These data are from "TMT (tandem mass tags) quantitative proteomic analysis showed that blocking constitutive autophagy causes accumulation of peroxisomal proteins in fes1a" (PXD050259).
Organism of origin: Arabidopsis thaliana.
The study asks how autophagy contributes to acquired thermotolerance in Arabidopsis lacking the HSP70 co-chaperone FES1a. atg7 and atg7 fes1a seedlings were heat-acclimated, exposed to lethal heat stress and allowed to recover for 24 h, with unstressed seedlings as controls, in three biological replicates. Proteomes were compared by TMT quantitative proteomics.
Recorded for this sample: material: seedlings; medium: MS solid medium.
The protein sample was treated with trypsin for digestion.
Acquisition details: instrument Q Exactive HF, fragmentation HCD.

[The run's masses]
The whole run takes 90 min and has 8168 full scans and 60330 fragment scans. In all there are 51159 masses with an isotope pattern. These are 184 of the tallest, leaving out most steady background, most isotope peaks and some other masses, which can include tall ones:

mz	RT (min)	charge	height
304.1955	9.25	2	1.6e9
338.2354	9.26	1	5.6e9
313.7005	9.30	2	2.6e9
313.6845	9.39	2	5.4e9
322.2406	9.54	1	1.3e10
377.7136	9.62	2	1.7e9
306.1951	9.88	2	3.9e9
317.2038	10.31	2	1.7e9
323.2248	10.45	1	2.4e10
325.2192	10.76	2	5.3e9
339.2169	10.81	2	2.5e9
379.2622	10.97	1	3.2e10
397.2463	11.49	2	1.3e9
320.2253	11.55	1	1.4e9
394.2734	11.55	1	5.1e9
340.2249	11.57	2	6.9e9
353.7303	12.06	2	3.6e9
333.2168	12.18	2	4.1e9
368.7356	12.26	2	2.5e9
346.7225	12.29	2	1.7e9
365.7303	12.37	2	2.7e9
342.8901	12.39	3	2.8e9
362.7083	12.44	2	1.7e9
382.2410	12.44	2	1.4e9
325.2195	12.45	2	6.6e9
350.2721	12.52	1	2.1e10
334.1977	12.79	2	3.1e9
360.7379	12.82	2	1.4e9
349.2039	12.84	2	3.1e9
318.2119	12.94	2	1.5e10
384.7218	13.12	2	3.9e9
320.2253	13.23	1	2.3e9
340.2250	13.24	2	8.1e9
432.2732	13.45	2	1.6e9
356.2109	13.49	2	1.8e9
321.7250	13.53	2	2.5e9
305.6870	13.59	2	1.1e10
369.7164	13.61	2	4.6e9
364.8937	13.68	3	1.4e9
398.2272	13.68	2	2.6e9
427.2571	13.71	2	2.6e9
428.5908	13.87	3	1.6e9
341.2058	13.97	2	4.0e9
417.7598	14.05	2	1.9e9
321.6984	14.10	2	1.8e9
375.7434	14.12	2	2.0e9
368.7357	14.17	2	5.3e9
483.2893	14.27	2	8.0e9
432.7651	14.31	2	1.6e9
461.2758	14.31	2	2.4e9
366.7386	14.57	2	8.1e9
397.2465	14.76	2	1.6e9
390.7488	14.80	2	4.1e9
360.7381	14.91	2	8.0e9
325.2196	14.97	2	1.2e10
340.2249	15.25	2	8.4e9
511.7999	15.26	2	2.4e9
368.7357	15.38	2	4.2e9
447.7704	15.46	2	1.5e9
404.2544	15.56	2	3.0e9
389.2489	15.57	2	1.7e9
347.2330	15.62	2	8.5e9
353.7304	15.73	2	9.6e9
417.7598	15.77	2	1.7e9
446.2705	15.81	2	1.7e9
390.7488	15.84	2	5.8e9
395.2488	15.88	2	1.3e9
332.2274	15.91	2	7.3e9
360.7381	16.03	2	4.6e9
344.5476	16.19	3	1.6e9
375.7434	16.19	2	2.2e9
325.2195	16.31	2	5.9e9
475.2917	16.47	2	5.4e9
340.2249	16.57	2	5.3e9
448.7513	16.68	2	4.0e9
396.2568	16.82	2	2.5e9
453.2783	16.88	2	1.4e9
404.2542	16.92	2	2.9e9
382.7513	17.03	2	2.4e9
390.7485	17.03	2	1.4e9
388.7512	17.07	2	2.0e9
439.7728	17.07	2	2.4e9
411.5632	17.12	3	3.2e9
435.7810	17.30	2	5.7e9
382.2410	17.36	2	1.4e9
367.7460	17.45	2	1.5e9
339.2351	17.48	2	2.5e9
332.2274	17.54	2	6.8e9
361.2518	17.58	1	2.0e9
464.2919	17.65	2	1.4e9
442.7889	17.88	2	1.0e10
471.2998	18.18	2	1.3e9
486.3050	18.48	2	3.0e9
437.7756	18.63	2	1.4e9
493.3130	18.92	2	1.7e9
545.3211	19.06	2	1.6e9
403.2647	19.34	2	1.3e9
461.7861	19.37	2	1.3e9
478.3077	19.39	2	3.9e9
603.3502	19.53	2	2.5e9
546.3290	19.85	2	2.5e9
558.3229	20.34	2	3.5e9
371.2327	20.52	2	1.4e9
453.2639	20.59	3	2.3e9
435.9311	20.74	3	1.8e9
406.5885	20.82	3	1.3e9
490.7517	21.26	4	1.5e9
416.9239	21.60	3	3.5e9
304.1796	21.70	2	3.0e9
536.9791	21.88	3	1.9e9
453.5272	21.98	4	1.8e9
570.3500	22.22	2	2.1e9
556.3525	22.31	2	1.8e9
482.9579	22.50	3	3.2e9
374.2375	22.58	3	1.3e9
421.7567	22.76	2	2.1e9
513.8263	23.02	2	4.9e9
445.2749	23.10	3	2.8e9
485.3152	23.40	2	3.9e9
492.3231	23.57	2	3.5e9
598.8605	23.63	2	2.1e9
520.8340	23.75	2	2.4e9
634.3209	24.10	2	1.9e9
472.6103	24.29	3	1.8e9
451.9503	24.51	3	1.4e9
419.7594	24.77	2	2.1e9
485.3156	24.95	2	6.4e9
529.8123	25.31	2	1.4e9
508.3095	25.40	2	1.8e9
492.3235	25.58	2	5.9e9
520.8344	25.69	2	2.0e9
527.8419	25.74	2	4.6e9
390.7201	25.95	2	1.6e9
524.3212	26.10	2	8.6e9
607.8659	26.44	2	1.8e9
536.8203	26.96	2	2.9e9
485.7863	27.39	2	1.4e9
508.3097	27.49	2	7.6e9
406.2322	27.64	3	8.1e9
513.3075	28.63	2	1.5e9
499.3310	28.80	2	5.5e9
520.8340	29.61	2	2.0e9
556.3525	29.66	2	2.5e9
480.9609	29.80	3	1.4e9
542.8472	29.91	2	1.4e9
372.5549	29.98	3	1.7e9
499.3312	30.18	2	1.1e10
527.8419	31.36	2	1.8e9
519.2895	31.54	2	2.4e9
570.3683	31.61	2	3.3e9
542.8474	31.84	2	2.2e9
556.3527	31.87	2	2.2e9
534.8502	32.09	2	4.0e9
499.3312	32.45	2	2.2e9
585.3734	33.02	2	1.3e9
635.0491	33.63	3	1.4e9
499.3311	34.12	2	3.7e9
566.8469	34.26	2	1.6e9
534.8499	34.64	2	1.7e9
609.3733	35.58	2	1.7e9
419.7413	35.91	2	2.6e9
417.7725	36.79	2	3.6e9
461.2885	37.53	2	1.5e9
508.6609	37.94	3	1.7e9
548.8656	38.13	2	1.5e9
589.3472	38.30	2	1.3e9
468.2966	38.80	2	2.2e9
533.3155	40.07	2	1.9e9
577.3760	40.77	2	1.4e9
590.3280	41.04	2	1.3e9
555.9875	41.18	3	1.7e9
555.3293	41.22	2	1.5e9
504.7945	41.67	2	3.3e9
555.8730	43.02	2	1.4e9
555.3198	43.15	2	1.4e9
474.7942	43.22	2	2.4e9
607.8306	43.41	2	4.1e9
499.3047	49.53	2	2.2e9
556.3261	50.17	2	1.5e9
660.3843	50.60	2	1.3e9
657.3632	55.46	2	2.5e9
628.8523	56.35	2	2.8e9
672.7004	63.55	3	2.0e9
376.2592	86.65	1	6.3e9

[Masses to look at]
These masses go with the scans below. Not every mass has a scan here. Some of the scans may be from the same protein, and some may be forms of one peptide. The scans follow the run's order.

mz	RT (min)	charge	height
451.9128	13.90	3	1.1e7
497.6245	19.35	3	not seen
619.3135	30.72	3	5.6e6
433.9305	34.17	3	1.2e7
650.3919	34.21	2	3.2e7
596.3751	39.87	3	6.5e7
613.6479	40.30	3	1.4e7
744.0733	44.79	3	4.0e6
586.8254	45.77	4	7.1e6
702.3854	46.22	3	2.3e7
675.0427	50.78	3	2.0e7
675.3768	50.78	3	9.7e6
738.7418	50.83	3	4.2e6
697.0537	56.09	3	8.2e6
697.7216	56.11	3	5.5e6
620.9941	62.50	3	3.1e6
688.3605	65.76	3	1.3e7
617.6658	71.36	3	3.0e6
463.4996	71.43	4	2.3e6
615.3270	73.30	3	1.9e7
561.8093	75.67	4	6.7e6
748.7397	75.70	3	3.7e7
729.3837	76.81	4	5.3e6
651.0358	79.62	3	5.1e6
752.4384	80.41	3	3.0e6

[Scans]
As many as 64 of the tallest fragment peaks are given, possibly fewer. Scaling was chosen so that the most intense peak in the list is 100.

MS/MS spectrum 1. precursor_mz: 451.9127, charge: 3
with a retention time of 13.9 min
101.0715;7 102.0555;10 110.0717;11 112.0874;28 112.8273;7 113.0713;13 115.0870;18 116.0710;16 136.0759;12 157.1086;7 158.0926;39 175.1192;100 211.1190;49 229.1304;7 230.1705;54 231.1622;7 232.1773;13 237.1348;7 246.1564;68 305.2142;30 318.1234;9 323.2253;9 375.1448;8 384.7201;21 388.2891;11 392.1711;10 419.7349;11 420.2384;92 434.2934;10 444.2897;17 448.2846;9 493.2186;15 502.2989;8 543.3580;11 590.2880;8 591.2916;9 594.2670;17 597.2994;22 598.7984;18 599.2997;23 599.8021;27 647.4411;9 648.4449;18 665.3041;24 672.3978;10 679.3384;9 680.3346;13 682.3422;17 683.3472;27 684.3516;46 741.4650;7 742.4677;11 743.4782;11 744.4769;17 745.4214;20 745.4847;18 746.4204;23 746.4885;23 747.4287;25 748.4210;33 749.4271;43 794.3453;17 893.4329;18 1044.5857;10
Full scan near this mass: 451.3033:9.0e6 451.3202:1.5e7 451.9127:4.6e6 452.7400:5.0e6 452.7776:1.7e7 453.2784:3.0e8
Fragment ions: 102.0555 = imm. E, 112.0874 = imm. R-NH3, 157.1086 = y1-H2O+, 158.0926 = y1-NH3+, 175.1192 = y1+, 231.1622 = b1++, 305.2142 = whole tag, 318.1234 = y2-NH3+, 375.1448 = y3-NH3+, 392.1711 = y3+, 493.2186 = y4+, 543.3580 = b2-NH3+, 594.2670 = y5+, 665.3041 = y6+, 672.3978 = b3-NH3+, 794.3453 = y7+
Best hit: [+304.2071]-RVEATTGC[+57.0215]R
Chance of being right: 0.99

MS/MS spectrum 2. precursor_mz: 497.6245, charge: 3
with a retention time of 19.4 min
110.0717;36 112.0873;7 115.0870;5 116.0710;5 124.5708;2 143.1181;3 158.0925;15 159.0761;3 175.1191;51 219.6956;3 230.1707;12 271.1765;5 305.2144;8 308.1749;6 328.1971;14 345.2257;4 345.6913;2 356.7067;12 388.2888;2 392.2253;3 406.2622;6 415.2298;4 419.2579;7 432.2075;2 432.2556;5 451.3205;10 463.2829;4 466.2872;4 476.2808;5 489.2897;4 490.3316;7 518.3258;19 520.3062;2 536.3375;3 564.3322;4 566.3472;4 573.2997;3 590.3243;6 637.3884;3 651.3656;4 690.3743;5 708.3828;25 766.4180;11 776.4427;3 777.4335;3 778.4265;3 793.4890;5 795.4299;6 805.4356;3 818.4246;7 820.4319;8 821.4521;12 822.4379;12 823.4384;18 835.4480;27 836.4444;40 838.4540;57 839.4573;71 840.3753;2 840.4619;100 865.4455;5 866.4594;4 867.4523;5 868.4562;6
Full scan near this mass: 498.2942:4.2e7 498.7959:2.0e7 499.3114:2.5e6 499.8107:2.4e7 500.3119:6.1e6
Fragment ions: 110.0717 = imm. H, 305.2144 = whole tag, 328.1971 = b4++, 356.7067 = b5++, 392.2253 = b6++, 419.2579 = b2+, 451.3205 = y1+, 490.3316 = a3+, 518.3258 = b3+, 566.3472 = y2+, 637.3884 = y3+
Best hit: [+304.2071]-GGVHGAAADK[+304.2071]
Chance of being right: 0.95
Probably co-isolated: [+304.2071]-TGTSGLR, charge 2, m/z 498.29; its peaks: 175.1191 = y1+, 345.2257 = y3+, 432.2556 = y4+, 463.2829 = b2+, 564.3322 = b3+, 590.3243 = y6+, 651.3656 = b4+, 708.3828 = b5+

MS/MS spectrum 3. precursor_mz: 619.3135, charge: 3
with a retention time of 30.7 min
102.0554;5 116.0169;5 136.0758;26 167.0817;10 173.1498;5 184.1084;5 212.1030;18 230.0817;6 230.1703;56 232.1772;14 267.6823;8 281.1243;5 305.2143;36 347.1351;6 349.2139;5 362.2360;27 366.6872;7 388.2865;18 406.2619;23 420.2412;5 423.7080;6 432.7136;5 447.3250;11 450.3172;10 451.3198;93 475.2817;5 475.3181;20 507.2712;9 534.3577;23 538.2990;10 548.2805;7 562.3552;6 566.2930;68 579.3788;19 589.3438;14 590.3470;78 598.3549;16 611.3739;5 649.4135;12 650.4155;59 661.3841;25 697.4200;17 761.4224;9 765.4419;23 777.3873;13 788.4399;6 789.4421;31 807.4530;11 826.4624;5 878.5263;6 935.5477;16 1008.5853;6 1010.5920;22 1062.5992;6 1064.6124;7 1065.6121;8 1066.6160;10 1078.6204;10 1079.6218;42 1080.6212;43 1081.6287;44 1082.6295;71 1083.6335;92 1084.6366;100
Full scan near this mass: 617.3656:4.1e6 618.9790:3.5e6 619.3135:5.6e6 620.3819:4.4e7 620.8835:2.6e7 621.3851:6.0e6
Fragment ions: 102.0554 = imm. E, 136.0758 = imm. Y, 305.2143 = whole tag, 406.2619 = b1+, 451.3198 = y1+, 534.3577 = y2-CH4SO+, 538.2990 = a2+, 548.2805 = b2-H2O+, 566.2930 = b2+, 598.3549 = y2+, 697.4200 = y3-CH4SO+, 761.4224 = y3+, 777.3873 = b4+, 826.4624 = y4-CH4SO+
Best hit: [+304.2071]-TC[+57.0215]PNSTEYM[+15.9949]K[+304.2071] picked at isotope +1
Chance of being right: 0.99

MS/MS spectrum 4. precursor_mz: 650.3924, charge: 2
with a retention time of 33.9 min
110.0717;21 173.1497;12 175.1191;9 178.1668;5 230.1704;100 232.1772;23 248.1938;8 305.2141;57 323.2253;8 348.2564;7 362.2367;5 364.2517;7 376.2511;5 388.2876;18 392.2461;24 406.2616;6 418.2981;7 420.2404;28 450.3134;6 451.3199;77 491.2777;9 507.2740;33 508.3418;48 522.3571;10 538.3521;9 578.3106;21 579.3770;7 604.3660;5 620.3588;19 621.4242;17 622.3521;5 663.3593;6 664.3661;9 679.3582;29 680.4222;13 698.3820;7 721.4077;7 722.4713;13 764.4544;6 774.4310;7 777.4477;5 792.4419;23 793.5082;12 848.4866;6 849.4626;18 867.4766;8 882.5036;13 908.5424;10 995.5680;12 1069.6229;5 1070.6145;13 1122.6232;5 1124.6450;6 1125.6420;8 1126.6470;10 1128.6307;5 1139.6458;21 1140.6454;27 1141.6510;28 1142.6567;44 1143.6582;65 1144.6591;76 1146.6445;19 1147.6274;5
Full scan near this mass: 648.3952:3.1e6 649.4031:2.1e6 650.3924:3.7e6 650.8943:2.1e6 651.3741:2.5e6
Fragment ions: 305.2141 = whole tag, 364.2517 = a1+, 392.2461 = b1+, 451.3199 = y1+, 508.3418 = y2+, 579.3770 = y3+, 620.3588 = b3+, 680.4222 = y4+, 721.4077 = b4+, 774.4310 = b5-H2O+, 777.4477 = y5-H2O+, 792.4419 = b5+, 849.4626 = b6+, 908.5424 = y6+
Best hit: [+304.2071]-SLDTAGK[+304.2071]
Chance of being right: 0.95

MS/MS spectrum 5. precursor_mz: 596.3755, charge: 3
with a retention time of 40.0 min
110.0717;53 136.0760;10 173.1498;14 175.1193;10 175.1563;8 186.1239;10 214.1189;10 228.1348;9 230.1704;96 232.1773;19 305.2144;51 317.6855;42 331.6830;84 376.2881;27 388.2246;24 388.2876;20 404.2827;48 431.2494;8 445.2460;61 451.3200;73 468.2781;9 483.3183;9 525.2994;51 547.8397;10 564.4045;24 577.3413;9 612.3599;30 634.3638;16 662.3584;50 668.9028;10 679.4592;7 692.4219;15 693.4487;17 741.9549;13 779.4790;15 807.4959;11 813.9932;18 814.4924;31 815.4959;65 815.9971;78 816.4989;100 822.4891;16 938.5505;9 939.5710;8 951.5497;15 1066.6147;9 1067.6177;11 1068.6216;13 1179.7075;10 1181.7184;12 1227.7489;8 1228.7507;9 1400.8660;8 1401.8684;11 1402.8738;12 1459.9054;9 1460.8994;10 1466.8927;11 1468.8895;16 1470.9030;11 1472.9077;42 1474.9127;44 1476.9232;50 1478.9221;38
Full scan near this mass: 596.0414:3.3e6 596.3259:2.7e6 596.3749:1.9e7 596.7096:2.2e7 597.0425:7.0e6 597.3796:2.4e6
Fragment ions: 305.2144 = whole tag, 376.2881 = a1+, 404.2827 = b1+, 451.3200 = y1+, 483.3183 = b3++, 547.8397 = b4++, 564.4045 = y2+, 612.3599 = b5++, 668.9028 = b6++, 692.4219 = y6++, 693.4487 = y3+, 822.4891 = y4+
Best hit: [+304.2071]-VK[+304.2071]EEEIK[+304.2071]
Chance of being right: 0.98

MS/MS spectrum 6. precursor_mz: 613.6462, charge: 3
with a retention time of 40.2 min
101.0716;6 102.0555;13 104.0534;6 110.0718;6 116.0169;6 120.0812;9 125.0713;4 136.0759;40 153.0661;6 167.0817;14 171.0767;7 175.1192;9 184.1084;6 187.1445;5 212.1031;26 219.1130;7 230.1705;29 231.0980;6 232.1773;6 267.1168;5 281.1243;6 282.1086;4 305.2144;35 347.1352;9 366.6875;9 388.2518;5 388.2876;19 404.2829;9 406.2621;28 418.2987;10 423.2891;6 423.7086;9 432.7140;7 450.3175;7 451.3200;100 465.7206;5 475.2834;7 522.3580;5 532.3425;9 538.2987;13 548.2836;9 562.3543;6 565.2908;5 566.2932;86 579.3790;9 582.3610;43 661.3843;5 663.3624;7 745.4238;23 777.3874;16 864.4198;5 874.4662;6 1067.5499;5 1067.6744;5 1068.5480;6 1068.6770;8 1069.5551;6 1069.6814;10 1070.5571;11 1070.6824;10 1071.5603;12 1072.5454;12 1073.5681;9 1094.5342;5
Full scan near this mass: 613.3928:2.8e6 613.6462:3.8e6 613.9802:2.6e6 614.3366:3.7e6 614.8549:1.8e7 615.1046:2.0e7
Fragment ions: 102.0555 = imm. E, 104.0534 = imm. M, 136.0759 = imm. Y, 184.1084 = int(PN-CO), 212.1031 = int(PN), 231.0980 = int(TE), 305.2144 = whole tag, 406.2621 = b1+, 451.3200 = y1+, 538.2987 = a2+, 548.2836 = b2-H2O+, 566.2932 = b2+, 582.3610 = y2+, 745.4238 = y3+, 777.3874 = b4+, 864.4198 = b5+, 874.4662 = y4+
Best hit: [+304.2071]-TC[+57.0215]PNSTEYMK[+304.2071]
Chance of being right: 0.99

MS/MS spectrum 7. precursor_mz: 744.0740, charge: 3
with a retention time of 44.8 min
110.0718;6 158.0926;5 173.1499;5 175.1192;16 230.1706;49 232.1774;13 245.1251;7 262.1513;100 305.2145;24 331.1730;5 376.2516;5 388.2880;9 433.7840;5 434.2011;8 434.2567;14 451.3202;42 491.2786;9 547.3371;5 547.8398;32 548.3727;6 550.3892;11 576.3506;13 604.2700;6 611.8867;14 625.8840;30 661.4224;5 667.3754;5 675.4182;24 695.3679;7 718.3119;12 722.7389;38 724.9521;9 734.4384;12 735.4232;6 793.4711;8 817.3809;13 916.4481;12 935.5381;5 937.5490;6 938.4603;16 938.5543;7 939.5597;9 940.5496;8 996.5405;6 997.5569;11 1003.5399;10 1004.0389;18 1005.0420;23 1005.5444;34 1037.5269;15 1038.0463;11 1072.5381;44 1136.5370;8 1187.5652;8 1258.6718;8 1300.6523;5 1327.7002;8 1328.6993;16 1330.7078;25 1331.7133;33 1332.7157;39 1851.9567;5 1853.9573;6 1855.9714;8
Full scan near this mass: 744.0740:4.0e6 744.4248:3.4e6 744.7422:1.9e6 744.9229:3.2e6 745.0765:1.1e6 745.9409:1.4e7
Fragment ions: 158.0926 = y1-NH3+, 175.1192 = y1+, 245.1251 = y2-NH3+, 262.1513 = y2+, 305.2145 = whole tag, 433.7840 = b2++, 434.2567 = b1+, 547.8398 = b4++, 576.3506 = b5++, 604.2700 = y6-CH4SO+, 625.8840 = b6++, 661.4224 = int(K[+304.2071]LD), 675.4182 = b7++, 718.3119 = y7-CH4SO+, 722.7389 = p-CH4SO+++, 724.9521 = b8++, 817.3809 = y8-CH4SO+, 916.4481 = y9-CH4SO+, 1072.5381 = y11-CH4SO+, 1136.5370 = y11+, 1187.5652 = y12-CH4SO+, 1300.6523 = y13-CH4SO+
Best hit: [+304.2071]-EK[+304.2071]LDGVVVNGSM[+15.9949]DSR
Chance of being right: 0.99
Probably co-isolated: [+304.2071]-GEGFGGEVK[+304.2071], charge 2, m/z 744.42; its peaks: 451.3202 = y1+, 491.2786 = b2+, 550.3892 = y2+, 695.3679 = b4+, 793.4711 = y5+, 938.4603 = b7+, 940.5496 = y6+, 1037.5269 = b8+

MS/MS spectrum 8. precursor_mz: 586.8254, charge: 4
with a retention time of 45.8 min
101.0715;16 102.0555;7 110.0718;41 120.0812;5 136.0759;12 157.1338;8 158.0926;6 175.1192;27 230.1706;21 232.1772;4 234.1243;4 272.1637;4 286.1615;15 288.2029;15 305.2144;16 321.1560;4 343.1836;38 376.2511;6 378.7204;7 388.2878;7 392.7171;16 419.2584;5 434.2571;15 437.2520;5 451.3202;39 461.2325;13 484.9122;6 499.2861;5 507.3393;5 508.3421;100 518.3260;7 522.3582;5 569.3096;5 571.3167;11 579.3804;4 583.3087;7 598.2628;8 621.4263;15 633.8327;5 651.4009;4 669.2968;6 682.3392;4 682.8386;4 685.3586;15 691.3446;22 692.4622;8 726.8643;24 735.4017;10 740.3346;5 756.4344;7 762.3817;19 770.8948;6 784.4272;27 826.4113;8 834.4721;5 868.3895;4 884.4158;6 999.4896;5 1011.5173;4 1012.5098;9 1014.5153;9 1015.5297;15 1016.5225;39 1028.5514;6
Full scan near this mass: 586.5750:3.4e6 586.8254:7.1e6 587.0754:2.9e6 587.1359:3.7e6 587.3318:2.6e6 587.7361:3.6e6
Fragment ions: 101.0715 = imm. Q, 102.0555 = imm. E, 110.0718 = imm. H, 120.0812 = imm. F, 286.1615 = b2++, 305.2144 = whole tag, 343.1836 = b3++, 392.7171 = b4++, 434.2571 = b1+, 451.3202 = y1+, 461.2325 = b9+++, 484.9122 = b10+++, 508.3421 = y2+, 571.3167 = b2+, 583.3087 = b7++, 598.2628 = int(PFHTD), 621.4263 = y3+, 633.8327 = b8++, 669.2968 = int(PFHTDA), 682.3392 = b9-H2O++, 682.8386 = b9-NH3++, 685.3586 = b3+, 691.3446 = b9++, 692.4622 = y4+, 726.8643 = b10++, 756.4344 = a4+, 762.3817 = b11++, 784.4272 = b4+, 826.4113 = b12++, 1011.5173 = b6-NH3+, 1028.5514 = b6+
Best hit: [+304.2071]-EHNVPFHTDAAQAIGK[+304.2071] picked at isotope +1
Chance of being right: 0.99

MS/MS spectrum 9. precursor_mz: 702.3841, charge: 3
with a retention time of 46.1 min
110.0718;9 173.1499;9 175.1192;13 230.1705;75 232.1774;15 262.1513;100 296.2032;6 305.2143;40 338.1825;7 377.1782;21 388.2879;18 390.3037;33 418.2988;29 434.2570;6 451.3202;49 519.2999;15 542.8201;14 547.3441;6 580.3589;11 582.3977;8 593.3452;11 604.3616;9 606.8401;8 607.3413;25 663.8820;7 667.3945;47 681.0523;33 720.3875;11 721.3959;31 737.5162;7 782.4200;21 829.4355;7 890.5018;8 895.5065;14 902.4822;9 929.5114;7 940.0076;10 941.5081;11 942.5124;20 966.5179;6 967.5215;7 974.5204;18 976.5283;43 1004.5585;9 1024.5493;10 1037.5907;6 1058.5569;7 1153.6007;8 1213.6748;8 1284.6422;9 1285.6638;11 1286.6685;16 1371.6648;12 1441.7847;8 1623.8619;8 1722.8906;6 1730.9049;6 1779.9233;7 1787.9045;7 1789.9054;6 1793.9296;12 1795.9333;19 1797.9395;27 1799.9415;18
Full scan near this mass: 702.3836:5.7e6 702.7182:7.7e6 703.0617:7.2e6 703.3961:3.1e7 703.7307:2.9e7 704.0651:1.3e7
Fragment ions: 175.1192 = y1+, 262.1513 = y2+, 305.2143 = whole tag, 377.1782 = y3+, 390.3037 = a1+, 418.2988 = b1+, 519.2999 = y6++, 681.0523 = p-CH4SO+++, 720.3875 = y10++, 1004.5585 = b7-CH4SO+, 1037.5907 = y6+, 1623.8619 = y12-CH4SO+
Best hit: [+304.2071]-IM[+15.9949]TSTVDIK[+304.2071]DDSR
Chance of being right: 0.99

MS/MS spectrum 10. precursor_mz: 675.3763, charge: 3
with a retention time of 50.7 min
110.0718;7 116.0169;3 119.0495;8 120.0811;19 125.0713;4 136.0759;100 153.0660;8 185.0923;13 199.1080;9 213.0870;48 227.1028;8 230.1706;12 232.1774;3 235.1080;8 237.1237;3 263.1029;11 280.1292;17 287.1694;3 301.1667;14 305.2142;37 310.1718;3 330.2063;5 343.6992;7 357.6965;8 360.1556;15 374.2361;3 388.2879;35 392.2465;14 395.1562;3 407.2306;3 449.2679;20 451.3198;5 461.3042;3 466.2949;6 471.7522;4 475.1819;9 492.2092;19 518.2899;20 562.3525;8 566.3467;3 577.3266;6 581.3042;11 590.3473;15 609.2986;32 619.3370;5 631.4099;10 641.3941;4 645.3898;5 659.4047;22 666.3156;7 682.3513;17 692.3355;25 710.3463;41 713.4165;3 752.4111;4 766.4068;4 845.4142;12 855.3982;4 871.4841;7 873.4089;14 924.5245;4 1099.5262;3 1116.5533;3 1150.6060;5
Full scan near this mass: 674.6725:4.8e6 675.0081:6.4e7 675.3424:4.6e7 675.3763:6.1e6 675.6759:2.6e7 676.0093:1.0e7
Fragment ions: 110.0718 = imm. H, 120.0811 = imm. F, 305.2142 = whole tag, 357.6965 = b4++, 407.2306 = b5++, 451.3198 = y1+, 471.7522 = b6++, 566.3467 = y2+, 577.3266 = b3+, 713.4165 = y3+
Best hit: [+304.2071]-GQSHVEASPLFDK[+304.2071] picked at isotope +1
Chance of being right: 0.60
Alternatives: something unlisted [0.40]

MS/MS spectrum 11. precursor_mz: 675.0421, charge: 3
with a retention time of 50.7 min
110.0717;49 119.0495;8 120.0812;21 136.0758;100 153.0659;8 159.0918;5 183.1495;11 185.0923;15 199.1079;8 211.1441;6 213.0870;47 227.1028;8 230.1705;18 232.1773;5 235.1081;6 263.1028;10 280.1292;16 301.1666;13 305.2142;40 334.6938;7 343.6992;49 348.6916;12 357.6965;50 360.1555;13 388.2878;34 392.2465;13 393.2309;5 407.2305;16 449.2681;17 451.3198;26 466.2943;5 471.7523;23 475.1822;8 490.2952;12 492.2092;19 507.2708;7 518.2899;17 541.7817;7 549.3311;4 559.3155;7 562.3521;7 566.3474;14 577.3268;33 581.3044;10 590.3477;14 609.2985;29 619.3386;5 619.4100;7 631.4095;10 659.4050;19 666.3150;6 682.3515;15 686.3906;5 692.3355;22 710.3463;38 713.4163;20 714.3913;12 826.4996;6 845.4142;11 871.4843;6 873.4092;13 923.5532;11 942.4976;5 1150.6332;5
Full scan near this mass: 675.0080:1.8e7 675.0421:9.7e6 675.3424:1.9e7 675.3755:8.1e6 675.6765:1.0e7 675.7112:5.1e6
Fragment ions: 110.0717 = imm. H, 120.0812 = imm. F, 305.2142 = whole tag, 348.6916 = b4-H2O++, 357.6965 = b4++, 407.2305 = b5++, 451.3198 = y1+, 471.7523 = b6++, 490.2952 = b2+, 507.2708 = b7++, 541.7817 = b8-H2O++, 549.3311 = a3+, 559.3155 = b3-H2O+, 566.3474 = y2+, 577.3268 = b3+, 686.3906 = a4+, 713.4163 = y3+, 714.3913 = b4+, 826.4996 = y4+, 923.5532 = y5+, 942.4976 = b6+
Best hit: [+304.2071]-GQSHVEASPLFDK[+304.2071]
Chance of being right: 0.99
Probably co-isolated: [+304.2071]-SGC[+57.0215]TYPEK[+304.2071]PDFN, charge 3, m/z 675.01; its peaks: 280.1292 = y2+, 449.2681 = b2+, 492.2092 = y4+, 609.2985 = b3+, 710.3463 = b4+, 873.4092 = b5+

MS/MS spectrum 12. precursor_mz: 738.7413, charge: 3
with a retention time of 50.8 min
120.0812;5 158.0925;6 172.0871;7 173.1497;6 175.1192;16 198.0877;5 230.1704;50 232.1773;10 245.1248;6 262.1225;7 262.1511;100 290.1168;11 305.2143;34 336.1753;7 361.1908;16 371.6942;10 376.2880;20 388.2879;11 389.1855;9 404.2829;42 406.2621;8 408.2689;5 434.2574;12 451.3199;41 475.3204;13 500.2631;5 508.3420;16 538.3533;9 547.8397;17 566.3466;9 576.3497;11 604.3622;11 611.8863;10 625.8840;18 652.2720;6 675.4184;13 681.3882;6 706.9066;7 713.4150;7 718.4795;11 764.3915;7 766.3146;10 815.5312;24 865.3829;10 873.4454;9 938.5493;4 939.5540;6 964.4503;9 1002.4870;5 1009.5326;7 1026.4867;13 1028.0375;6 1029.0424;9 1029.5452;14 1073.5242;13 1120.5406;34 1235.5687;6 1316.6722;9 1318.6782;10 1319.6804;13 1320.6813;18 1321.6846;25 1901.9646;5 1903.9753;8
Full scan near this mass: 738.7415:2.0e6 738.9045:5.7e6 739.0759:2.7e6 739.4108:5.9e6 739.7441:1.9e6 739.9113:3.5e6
Compared with scan 7, the neutral mass is about 16.00 Da lighter. The peaks in common include scan 7's b1+, b4++, b5++, b6++, b7++, y1+ and y2+. Moved by the same mass: scan 7's y11+ to 1120.5406.
Fragment ions: 158.0925 = y1-NH3+, 175.1192 = y1+, 245.1248 = y2-NH3+, 262.1511 = y2+, 305.2143 = whole tag, 406.2621 = a1+, 434.2574 = b1+, 547.8397 = b4++, 576.3497 = b5++, 625.8840 = b6++, 652.2720 = y6+, 675.4184 = b7++, 766.3146 = y7+, 865.3829 = y8+, 964.4503 = y9+, 1120.5406 = y11+, 1235.5687 = y12+
Best hit: [+304.2071]-EK[+304.2071]LDGVVVNGSMDSR
Chance of being right: 0.99

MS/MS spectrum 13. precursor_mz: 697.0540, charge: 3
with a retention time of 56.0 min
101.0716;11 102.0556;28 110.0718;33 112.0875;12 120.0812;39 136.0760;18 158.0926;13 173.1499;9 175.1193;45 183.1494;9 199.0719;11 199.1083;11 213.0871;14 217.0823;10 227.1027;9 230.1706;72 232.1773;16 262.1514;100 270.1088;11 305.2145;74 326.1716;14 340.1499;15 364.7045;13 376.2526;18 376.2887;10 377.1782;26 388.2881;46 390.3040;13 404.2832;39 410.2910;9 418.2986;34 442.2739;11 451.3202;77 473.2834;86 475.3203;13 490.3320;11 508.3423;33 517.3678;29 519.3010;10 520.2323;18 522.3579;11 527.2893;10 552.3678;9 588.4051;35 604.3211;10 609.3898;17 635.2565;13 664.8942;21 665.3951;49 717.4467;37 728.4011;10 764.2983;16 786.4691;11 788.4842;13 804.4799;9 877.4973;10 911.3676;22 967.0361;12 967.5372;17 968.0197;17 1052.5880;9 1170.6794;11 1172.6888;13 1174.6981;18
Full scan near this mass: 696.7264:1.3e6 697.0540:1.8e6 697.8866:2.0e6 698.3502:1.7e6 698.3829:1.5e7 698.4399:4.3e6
Relative to scan 9, this peptide measures about 15.99 Da lighter. Shared peaks include scan 9's b1+, y1+, y2+, y3+ and y6++.
Fragment ions: 112.0875 = imm. R-NH3, 158.0926 = y1-NH3+, 175.1193 = y1+, 262.1514 = y2+, 305.2145 = whole tag, 377.1782 = y3+, 390.3040 = a1+, 418.2986 = b1+, 519.3010 = y6++
Best hit: [+304.2071]-IMTSTVDIK[+304.2071]DDSR
Chance of being right: 0.90

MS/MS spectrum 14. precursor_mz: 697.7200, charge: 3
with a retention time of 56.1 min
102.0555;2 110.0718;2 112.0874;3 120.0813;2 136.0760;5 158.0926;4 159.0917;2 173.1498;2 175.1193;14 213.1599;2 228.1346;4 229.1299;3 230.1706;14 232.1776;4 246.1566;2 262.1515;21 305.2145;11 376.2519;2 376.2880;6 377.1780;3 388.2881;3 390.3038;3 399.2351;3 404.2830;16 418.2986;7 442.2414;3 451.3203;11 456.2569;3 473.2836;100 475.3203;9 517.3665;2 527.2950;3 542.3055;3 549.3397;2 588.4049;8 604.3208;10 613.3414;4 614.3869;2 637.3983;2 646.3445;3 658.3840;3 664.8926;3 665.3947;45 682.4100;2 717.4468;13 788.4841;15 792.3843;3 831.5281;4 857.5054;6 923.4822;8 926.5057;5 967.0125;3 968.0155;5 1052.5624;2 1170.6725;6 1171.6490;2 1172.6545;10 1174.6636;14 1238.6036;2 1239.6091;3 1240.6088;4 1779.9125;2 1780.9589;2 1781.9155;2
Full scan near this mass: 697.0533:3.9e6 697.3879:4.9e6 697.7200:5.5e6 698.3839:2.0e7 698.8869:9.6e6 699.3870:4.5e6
Fragment ions: 112.0874 = imm. R-NH3, 158.0926 = y1-NH3+, 175.1193 = y1+, 262.1515 = y2+, 305.2145 = whole tag, 377.1780 = y3+, 390.3038 = a1+, 418.2986 = b1+, 549.3397 = b2+, 1052.5624 = b7+
Best hit: [+304.2071]-IMTSTVDIK[+304.2071]DDSR picked at isotope +2
Chance of being right: 0.75
Alternatives: something unlisted [0.25]

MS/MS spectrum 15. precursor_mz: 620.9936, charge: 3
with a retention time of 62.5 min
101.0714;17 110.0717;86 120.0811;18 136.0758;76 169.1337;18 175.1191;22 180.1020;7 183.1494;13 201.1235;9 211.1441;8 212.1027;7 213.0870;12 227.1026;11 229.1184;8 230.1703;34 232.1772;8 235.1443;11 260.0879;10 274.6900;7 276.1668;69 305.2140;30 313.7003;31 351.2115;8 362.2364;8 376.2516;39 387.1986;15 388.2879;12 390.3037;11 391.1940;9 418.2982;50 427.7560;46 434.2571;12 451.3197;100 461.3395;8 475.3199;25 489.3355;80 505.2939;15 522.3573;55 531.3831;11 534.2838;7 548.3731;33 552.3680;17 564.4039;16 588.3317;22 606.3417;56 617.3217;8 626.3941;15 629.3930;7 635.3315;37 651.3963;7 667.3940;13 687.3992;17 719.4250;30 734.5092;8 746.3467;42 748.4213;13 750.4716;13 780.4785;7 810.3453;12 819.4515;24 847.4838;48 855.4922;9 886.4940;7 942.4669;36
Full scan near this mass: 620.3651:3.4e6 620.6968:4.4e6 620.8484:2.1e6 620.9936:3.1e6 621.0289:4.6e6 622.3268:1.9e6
Fragment ions: 110.0717 = imm. H, 120.0811 = imm. F, 175.1191 = y1+, 305.2140 = whole tag, 313.7003 = b3++, 376.2516 = b1+, 387.1986 = y3-CH4SO+, 427.7560 = b5++, 461.3395 = a2+, 489.3355 = b2+, 626.3941 = b3+, 746.3467 = y6-CH4SO+, 810.3453 = y6+, 942.4669 = y8-CH4SO+
Best hit: [+304.2071]-AIHLDPVPFDM[+15.9949]ER picked at isotope +1
Chance of being right: 0.98

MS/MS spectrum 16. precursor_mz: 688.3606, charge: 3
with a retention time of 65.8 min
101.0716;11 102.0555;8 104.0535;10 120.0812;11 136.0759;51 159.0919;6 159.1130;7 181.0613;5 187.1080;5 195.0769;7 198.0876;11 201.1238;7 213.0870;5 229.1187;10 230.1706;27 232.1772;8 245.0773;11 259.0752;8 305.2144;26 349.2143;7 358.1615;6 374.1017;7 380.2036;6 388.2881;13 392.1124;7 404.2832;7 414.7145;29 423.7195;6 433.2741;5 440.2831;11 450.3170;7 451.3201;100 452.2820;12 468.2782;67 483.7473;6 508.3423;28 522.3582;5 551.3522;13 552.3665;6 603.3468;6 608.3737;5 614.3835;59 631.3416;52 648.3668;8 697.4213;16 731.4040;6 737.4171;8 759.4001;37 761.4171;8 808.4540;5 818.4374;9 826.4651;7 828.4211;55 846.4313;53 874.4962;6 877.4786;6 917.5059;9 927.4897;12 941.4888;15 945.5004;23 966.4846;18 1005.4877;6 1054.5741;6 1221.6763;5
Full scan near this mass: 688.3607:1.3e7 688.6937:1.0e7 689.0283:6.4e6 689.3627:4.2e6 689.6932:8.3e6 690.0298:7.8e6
Fragment ions: 101.0716 = imm. Q, 102.0555 = imm. E, 104.0535 = imm. M, 136.0759 = imm. Y, 159.1130 = int(SV-CO), 187.1080 = int(SV), 201.1238 = int(ID-CO), 229.1187 = int(ID), 245.0773 = int(DE), 305.2144 = whole tag, 358.1615 = int(IDE), 374.1017 = int(DEM[+15.9949]-H2O), 392.1124 = int(DEM[+15.9949]), 440.2831 = a1+, 451.3201 = y1+, 468.2782 = b1+, 603.3468 = a2+, 614.3835 = y2+, 631.3416 = b2+, 697.4213 = y3-CH4SO+, 731.4040 = a3+, 759.4001 = b3+, 761.4171 = y3+, 818.4374 = a4+, 826.4651 = y4-CH4SO+, 828.4211 = b4-H2O+, 846.4313 = b4+, 917.5059 = a5+, 927.4897 = b5-H2O+, 941.4888 = y5-CH4SO+, 945.5004 = b5+, 1005.4877 = y5+, 1054.5741 = y6-CH4SO+
Best hit: [+304.2071]-YYQSVIDEM[+15.9949]YK[+304.2071]
Chance of being right: 0.99

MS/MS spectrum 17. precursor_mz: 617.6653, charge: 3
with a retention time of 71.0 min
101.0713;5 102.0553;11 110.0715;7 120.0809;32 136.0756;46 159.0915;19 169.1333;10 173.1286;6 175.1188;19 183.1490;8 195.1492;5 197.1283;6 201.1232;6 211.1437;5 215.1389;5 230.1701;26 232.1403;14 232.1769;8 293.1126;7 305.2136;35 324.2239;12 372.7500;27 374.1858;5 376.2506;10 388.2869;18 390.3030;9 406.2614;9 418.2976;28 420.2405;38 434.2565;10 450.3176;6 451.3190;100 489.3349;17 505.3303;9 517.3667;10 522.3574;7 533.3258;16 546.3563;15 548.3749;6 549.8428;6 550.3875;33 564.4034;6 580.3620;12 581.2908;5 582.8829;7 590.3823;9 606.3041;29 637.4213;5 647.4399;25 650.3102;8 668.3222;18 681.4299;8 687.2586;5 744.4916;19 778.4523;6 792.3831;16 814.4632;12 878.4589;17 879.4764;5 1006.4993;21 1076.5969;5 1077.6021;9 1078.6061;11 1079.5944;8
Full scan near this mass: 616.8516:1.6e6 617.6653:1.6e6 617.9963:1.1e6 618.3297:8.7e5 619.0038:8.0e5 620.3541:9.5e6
Fragment ions: 102.0553 = imm. E, 136.0756 = imm. Y, 305.2136 = whole tag, 406.2614 = a1+, 434.2565 = b1+, 451.3190 = y1+, 550.3875 = y2+, 581.2908 = b2+, 650.3102 = b3-H2O+, 668.3222 = b3+, 681.4299 = y3+, 814.4632 = b5-CH4SO+, 878.4589 = b5+
Best hit: [+304.2071]-EM[+15.9949]SPLYEMVK[+304.2071]
Chance of being right: 0.99

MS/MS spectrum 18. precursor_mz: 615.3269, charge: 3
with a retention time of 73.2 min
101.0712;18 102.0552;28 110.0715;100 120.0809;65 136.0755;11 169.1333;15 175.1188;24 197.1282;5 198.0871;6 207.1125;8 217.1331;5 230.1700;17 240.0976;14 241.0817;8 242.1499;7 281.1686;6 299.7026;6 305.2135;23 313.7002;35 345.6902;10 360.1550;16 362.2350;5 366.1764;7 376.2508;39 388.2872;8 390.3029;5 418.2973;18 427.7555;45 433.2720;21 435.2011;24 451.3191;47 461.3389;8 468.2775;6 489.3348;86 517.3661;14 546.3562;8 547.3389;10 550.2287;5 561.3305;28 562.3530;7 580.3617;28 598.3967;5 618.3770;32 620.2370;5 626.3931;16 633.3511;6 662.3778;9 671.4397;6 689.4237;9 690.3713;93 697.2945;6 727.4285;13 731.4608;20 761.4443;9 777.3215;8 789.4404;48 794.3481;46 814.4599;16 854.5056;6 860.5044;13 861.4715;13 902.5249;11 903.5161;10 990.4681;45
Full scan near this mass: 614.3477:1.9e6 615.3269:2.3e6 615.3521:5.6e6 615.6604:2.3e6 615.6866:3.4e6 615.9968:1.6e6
Fragment ions: 102.0552 = imm. E, 110.0715 = imm. H, 120.0809 = imm. F, 169.1333 = int(PV-CO), 175.1188 = y1+, 197.1282 = int(PV), 305.2135 = whole tag, 313.7002 = b3++, 360.1550 = int(PFD), 366.1764 = int(HLD), 376.2508 = b1+, 427.7555 = b5++, 435.2011 = y3+, 461.3389 = a2+, 489.3348 = b2+, 550.2287 = y4+, 598.3967 = a3+, 620.2370 = int(PFDME), 626.3931 = b3+, 697.2945 = y5+, 777.3215 = y6-NH3+, 794.3481 = y6+, 854.5056 = b5+, 990.4681 = y8+
Best hit: [+304.2071]-AIHLDPVPFDMER
Chance of being right: 0.99

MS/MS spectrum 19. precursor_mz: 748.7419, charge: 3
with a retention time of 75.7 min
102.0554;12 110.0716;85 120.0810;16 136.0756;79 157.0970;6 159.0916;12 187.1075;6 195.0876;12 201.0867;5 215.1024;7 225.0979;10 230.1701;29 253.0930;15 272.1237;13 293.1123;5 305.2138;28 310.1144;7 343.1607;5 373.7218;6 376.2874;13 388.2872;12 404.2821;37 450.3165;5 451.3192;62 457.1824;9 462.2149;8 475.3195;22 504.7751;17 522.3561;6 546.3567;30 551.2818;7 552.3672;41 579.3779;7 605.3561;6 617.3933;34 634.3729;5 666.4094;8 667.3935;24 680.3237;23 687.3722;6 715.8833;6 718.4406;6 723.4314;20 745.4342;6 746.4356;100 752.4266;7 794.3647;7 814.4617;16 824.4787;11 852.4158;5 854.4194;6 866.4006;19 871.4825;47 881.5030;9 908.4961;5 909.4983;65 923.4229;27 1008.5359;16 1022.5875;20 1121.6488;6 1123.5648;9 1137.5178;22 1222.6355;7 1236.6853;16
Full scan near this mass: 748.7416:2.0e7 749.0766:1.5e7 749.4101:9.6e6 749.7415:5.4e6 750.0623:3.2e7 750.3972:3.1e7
Fragment ions: 102.0554 = imm. E, 110.0716 = imm. H, 120.0810 = imm. F, 136.0756 = imm. Y, 187.1075 = int(VD-CO), 195.0876 = int(HG), 201.0867 = int(AE), 215.1024 = int(VD), 225.0979 = int(DH-CO), 253.0930 = int(DH), 272.1237 = int(AAE), 293.1123 = int(EY), 305.2138 = whole tag, 310.1144 = int(DHG), 343.1607 = int(AAAE), 376.2874 = a1+, 404.2821 = b1+, 451.3192 = y1+, 457.1824 = int(DHGF), 475.3195 = b2+, 504.7751 = y6++, 546.3567 = b3+, 552.3672 = y2+, 617.3933 = b4+, 667.3935 = y3+, 687.3722 = b10++, 715.8833 = b11++, 718.4406 = a5+, 746.4356 = b5+, 814.4617 = y4+, 871.4825 = y5+, 881.5030 = a6+, 909.4983 = b6+, 1008.5359 = y6+, 1022.5875 = b7+, 1121.6488 = b8+, 1123.5648 = y7+, 1222.6355 = y8+, 1236.6853 = b9+
Best hit: [+304.2071]-VAAAEYIVDHGFDTK[+304.2071]
Chance of being right: 0.99

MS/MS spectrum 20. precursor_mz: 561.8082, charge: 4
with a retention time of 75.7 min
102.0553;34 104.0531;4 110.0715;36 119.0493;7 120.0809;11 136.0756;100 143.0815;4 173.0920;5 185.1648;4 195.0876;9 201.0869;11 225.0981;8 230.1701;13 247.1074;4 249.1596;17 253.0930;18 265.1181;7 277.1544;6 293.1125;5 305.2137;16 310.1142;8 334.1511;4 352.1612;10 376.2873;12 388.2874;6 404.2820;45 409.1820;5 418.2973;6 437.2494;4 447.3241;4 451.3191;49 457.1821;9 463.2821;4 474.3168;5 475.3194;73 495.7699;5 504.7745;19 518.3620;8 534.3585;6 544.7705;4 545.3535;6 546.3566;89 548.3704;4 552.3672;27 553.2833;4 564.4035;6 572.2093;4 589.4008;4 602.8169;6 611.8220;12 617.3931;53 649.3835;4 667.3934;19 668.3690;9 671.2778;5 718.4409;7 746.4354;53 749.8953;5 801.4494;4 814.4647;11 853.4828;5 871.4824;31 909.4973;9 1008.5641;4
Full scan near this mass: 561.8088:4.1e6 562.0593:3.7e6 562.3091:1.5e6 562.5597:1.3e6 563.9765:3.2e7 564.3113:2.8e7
Same neutral mass as scan 19, in a different charge state and at about the same time. Shared peaks include scan 19's b5+, b6+, y1+, y2+, y3+, y4+, y5+ and y6++.
Fragment ions: 102.0553 = imm. E, 110.0715 = imm. H, 120.0809 = imm. F, 136.0756 = imm. Y, 143.0815 = int(AA), 173.0920 = int(AE-CO), 195.0876 = int(HG), 201.0869 = int(AE), 225.0981 = int(DH-CO), 249.1596 = int(YI-CO), 253.0930 = int(DH), 265.1181 = int(EY-CO), 277.1544 = int(YI), 293.1125 = int(EY), 305.2137 = whole tag, 310.1142 = int(DHG), 352.1612 = int(VDH), 376.2873 = a1+, 404.2820 = b1+, 409.1820 = int(VDHG), 447.3241 = a2+, 451.3191 = y1+, 457.1821 = int(DHGF), 475.3194 = b2+, 495.7699 = y6-H2O++, 504.7745 = y6++, 518.3620 = a3+, 534.3585 = y2-H2O+, 546.3566 = b3+, 552.3672 = y2+, 553.2833 = y7-H2O++, 589.4008 = a4+, 602.8169 = y8-H2O++, 611.8220 = y8++, 617.3931 = b4+, 649.3835 = y3-H2O+, 667.3934 = y3+, 668.3690 = y9++, 718.4409 = a5+, 746.4354 = b5+, 749.8953 = y10++, 814.4647 = y4+, 871.4824 = y5+, 909.4973 = b6+
Best hit: [+304.2071]-VAAAEYIVDHGFDTK[+304.2071]
Chance of being right: 0.99

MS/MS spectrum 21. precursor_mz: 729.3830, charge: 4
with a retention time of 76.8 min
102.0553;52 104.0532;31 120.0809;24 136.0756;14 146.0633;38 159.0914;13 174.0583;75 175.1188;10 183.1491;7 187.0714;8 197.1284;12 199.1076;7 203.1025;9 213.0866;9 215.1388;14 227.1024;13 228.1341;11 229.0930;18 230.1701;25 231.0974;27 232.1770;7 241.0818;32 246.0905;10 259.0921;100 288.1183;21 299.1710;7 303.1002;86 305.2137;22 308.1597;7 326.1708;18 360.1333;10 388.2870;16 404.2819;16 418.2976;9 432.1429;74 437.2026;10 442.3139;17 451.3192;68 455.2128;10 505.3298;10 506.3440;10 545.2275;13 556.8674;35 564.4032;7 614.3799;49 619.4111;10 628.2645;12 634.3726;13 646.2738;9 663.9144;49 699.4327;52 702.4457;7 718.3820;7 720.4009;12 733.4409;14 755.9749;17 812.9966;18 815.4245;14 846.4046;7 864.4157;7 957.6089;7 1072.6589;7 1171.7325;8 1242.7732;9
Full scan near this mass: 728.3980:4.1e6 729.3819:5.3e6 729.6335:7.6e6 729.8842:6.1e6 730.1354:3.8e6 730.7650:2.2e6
Fragment ions: 102.0553 = imm. E, 104.0532 = imm. M, 146.0633 = a1+, 174.0583 = b1+, 187.0714 = int(EG), 197.1284 = int(IT-H2O), 203.1025 = int(TE-CO), 213.0866 = int(TE-H2O), 215.1388 = int(IT), 228.1341 = int(NL), 229.0930 = int(NN), 231.0974 = int(TE), 241.0818 = int(EE-H2O), 246.0905 = int(NM), 259.0921 = int(EE), 288.1183 = int(TEG), 299.1710 = int(NLA), 303.1002 = b2+, 305.2137 = whole tag, 360.1333 = int(NNM), 432.1429 = b3+, 442.3139 = y2++, 451.3192 = y1+, 506.3440 = y3++, 545.2275 = b4+, 556.8674 = y4++, 614.3799 = y5++, 628.2645 = b5-H2O+, 646.2738 = b5+, 663.9144 = y6++, 699.4327 = y7++, 755.9749 = y8++, 812.9966 = y9++
Best hit: [+42.0106]-MEEITEGVNNMNLAVDTQK[+304.2071]K[+304.2071]
Chance of being right: 0.99

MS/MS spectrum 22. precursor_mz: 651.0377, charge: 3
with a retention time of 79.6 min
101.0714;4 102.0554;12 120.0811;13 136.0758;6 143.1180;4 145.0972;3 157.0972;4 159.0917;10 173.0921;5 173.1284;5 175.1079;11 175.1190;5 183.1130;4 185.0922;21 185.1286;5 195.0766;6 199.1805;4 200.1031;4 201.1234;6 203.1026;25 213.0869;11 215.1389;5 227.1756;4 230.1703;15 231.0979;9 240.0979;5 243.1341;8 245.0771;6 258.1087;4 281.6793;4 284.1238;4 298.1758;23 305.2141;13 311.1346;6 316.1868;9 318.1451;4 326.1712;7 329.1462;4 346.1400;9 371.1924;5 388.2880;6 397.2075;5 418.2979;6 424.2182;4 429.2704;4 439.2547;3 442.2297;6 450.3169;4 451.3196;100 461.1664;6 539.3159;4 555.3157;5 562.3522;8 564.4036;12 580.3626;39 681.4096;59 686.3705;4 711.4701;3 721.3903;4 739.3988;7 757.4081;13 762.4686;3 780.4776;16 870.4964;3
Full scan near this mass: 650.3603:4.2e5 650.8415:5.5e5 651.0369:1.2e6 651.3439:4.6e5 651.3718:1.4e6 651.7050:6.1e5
Fragment ions: 101.0714 = imm. Q, 102.0554 = imm. E, 145.0972 = int(TA-CO), 173.0921 = int(TA), 173.1284 = int(VT-CO), 175.1079 = a2+, 183.1130 = int(VT-H2O), 185.0922 = b2-H2O+, 185.1286 = int(AL), 199.1805 = int(LL-CO), 200.1031 = int(QA), 201.1234 = int(VT), 203.1026 = b2+, 213.0869 = int(ET-H2O), 215.1389 = int(TL), 227.1756 = int(LL), 231.0979 = int(ET), 240.0979 = int(EQ-H2O), 243.1341 = int(LE), 258.1087 = int(EQ), 281.6793 = y2-H2O++, 298.1758 = b3-H2O+, 305.2141 = whole tag, 311.1346 = int(EQA-H2O), 316.1868 = b3+, 329.1462 = int(EQA), 371.1924 = int(LEQ), 429.2704 = b4+, 442.2297 = int(LEQA), 451.3196 = y1+, 562.3522 = y2-H2O+, 580.3626 = y2+, 681.4096 = y3+, 686.3705 = b6+, 739.3988 = b7-H2O+, 757.4081 = b7+, 762.4686 = y4-H2O+, 780.4776 = y4+, 870.4964 = b8+
Best hit: TTLLEQALETAVTEK[+304.2071]
Chance of being right: 0.99

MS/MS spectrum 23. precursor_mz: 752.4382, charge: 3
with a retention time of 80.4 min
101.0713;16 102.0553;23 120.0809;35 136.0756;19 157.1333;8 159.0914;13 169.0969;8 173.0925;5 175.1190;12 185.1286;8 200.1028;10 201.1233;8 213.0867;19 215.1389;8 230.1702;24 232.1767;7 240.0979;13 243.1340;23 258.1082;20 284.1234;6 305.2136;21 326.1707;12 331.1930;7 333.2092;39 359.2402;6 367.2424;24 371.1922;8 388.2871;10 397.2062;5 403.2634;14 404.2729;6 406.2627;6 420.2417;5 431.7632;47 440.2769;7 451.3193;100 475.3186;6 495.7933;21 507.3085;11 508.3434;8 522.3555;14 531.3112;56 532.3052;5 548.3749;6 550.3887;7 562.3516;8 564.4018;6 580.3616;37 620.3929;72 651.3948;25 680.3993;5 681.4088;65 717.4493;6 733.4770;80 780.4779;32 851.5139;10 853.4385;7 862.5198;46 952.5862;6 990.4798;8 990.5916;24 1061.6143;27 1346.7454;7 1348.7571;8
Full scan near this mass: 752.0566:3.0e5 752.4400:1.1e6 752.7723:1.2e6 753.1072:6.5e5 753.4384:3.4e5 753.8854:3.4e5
Compared with scan 22, this peptide measures about 304.20 Da heavier. Shared peaks include scan 22's y1+, y2+, y3+ and y4+. Moved by the same mass: that scan's b2+ to 507.3085, b3+ to 620.3929, b4+ to 733.4770, b7+ to 1061.6143.
Fragment ions: 101.0713 = imm. Q, 102.0553 = imm. E, 157.1333 = int(AL-CO), 173.0925 = int(TA), 185.1286 = int(AL), 200.1028 = int(QA), 201.1233 = int(VT), 215.1389 = int(TL), 240.0979 = int(EQ-H2O), 243.1340 = int(LE), 258.1082 = int(EQ), 305.2136 = whole tag, 371.1922 = int(LEQ), 406.2627 = b1+, 451.3193 = y1+, 507.3085 = b2+, 532.3052 = y7-H2O++, 562.3516 = y2-H2O+, 580.3616 = y2+, 620.3929 = b3+, 681.4088 = y3+, 733.4770 = b4+, 780.4779 = y4+, 851.5139 = y5+, 862.5198 = b5+, 1061.6143 = b7+
Best hit: [+304.2071]-TTLLEQALETAVTEK[+304.2071]
Chance of being right: 0.99

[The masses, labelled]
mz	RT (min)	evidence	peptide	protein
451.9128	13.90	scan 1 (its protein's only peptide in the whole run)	[+304.2071]-RVEATTGC[+57.0215]R	At2g38610 (or a close relative) (rests on one peptide)
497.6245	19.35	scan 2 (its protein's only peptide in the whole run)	[+304.2071]-GGVHGAAADK[+304.2071]	GTE3 (rests on one peptide)
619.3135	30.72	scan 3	[+304.2071]-TC[+57.0215]PNSTEYM[+15.9949]K[+304.2071] picked at isotope +1	LACS4
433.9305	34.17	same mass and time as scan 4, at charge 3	[+304.2071]-SLDTAGK[+304.2071]	RAF1.1
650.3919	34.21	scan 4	[+304.2071]-SLDTAGK[+304.2071]	RAF1.1
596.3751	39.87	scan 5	[+304.2071]-VK[+304.2071]EEEIK[+304.2071]	RAF1.1
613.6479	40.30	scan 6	[+304.2071]-TC[+57.0215]PNSTEYMK[+304.2071]	LACS4
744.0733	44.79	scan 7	[+304.2071]-EK[+304.2071]LDGVVVNGSM[+15.9949]DSR	NIFS1
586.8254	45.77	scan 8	[+304.2071]-EHNVPFHTDAAQAIGK[+304.2071] picked at isotope +1	NIFS1
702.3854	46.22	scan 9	[+304.2071]-IM[+15.9949]TSTVDIK[+304.2071]DDSR	IRP5
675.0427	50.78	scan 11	[+304.2071]-GQSHVEASPLFDK[+304.2071]	LACS4
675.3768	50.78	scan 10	[+304.2071]-GQSHVEASPLFDK[+304.2071] picked at isotope +1 (uncertain)	LACS4, if the peptide is right
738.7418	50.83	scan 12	[+304.2071]-EK[+304.2071]LDGVVVNGSMDSR	NIFS1
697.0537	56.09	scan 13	[+304.2071]-IMTSTVDIK[+304.2071]DDSR	IRP5
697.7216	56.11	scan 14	[+304.2071]-IMTSTVDIK[+304.2071]DDSR picked at isotope +2 (uncertain)	IRP5, if the peptide is right
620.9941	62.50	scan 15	[+304.2071]-AIHLDPVPFDM[+15.9949]ER picked at isotope +1	LACS4
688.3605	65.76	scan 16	[+304.2071]-YYQSVIDEM[+15.9949]YK[+304.2071]	LACS4
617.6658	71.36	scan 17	[+304.2071]-EM[+15.9949]SPLYEMVK[+304.2071]	NIFS1
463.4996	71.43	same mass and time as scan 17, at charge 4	[+304.2071]-EM[+15.9949]SPLYEMVK[+304.2071]	NIFS1
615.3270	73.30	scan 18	[+304.2071]-AIHLDPVPFDMER	LACS4
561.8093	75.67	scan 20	[+304.2071]-VAAAEYIVDHGFDTK[+304.2071]	RAF1.1
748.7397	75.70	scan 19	[+304.2071]-VAAAEYIVDHGFDTK[+304.2071]	RAF1.1
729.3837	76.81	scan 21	[+42.0106]-MEEITEGVNNMNLAVDTQK[+304.2071]K[+304.2071]	IRP5
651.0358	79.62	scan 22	TTLLEQALETAVTEK[+304.2071]	RAF1.1
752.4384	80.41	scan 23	[+304.2071]-TTLLEQALETAVTEK[+304.2071]	RAF1.1

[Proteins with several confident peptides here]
- Scans 3, 6, 11, 15, 16 and 18: 4 peptides of Long chain acyl-CoA synthetase 4 (LACS4, Q9T0A0). These scans cover residues 168-177, 362-374, 617-629 and 646-656 of its 666 residues. Scan 10 may belong here too.
- Scans 4, 5, 19, 20, 22 and 23: 4 peptides of Rubisco accumulation factor 1.1, chloroplastic (RAF1.1, Q9LKR8). These scans cover residues 71-77, 165-179, 231-245 and 263-269 of its 434 residues.
- Scans 7, 8, 12 and 17: 3 peptides of Cysteine desulfurase, mitochondrial (NIFS1, O49543). These scans cover residues 220-235, 331-345 and 431-440 of its 453 residues.
- Scans 9, 13 and 21: 2 peptides of Alba DNA/RNA-binding protein (IRP5, Q9LP53). These scans cover residues 1-20 and 79-91 of its 130 residues. Scan 14 may belong here too.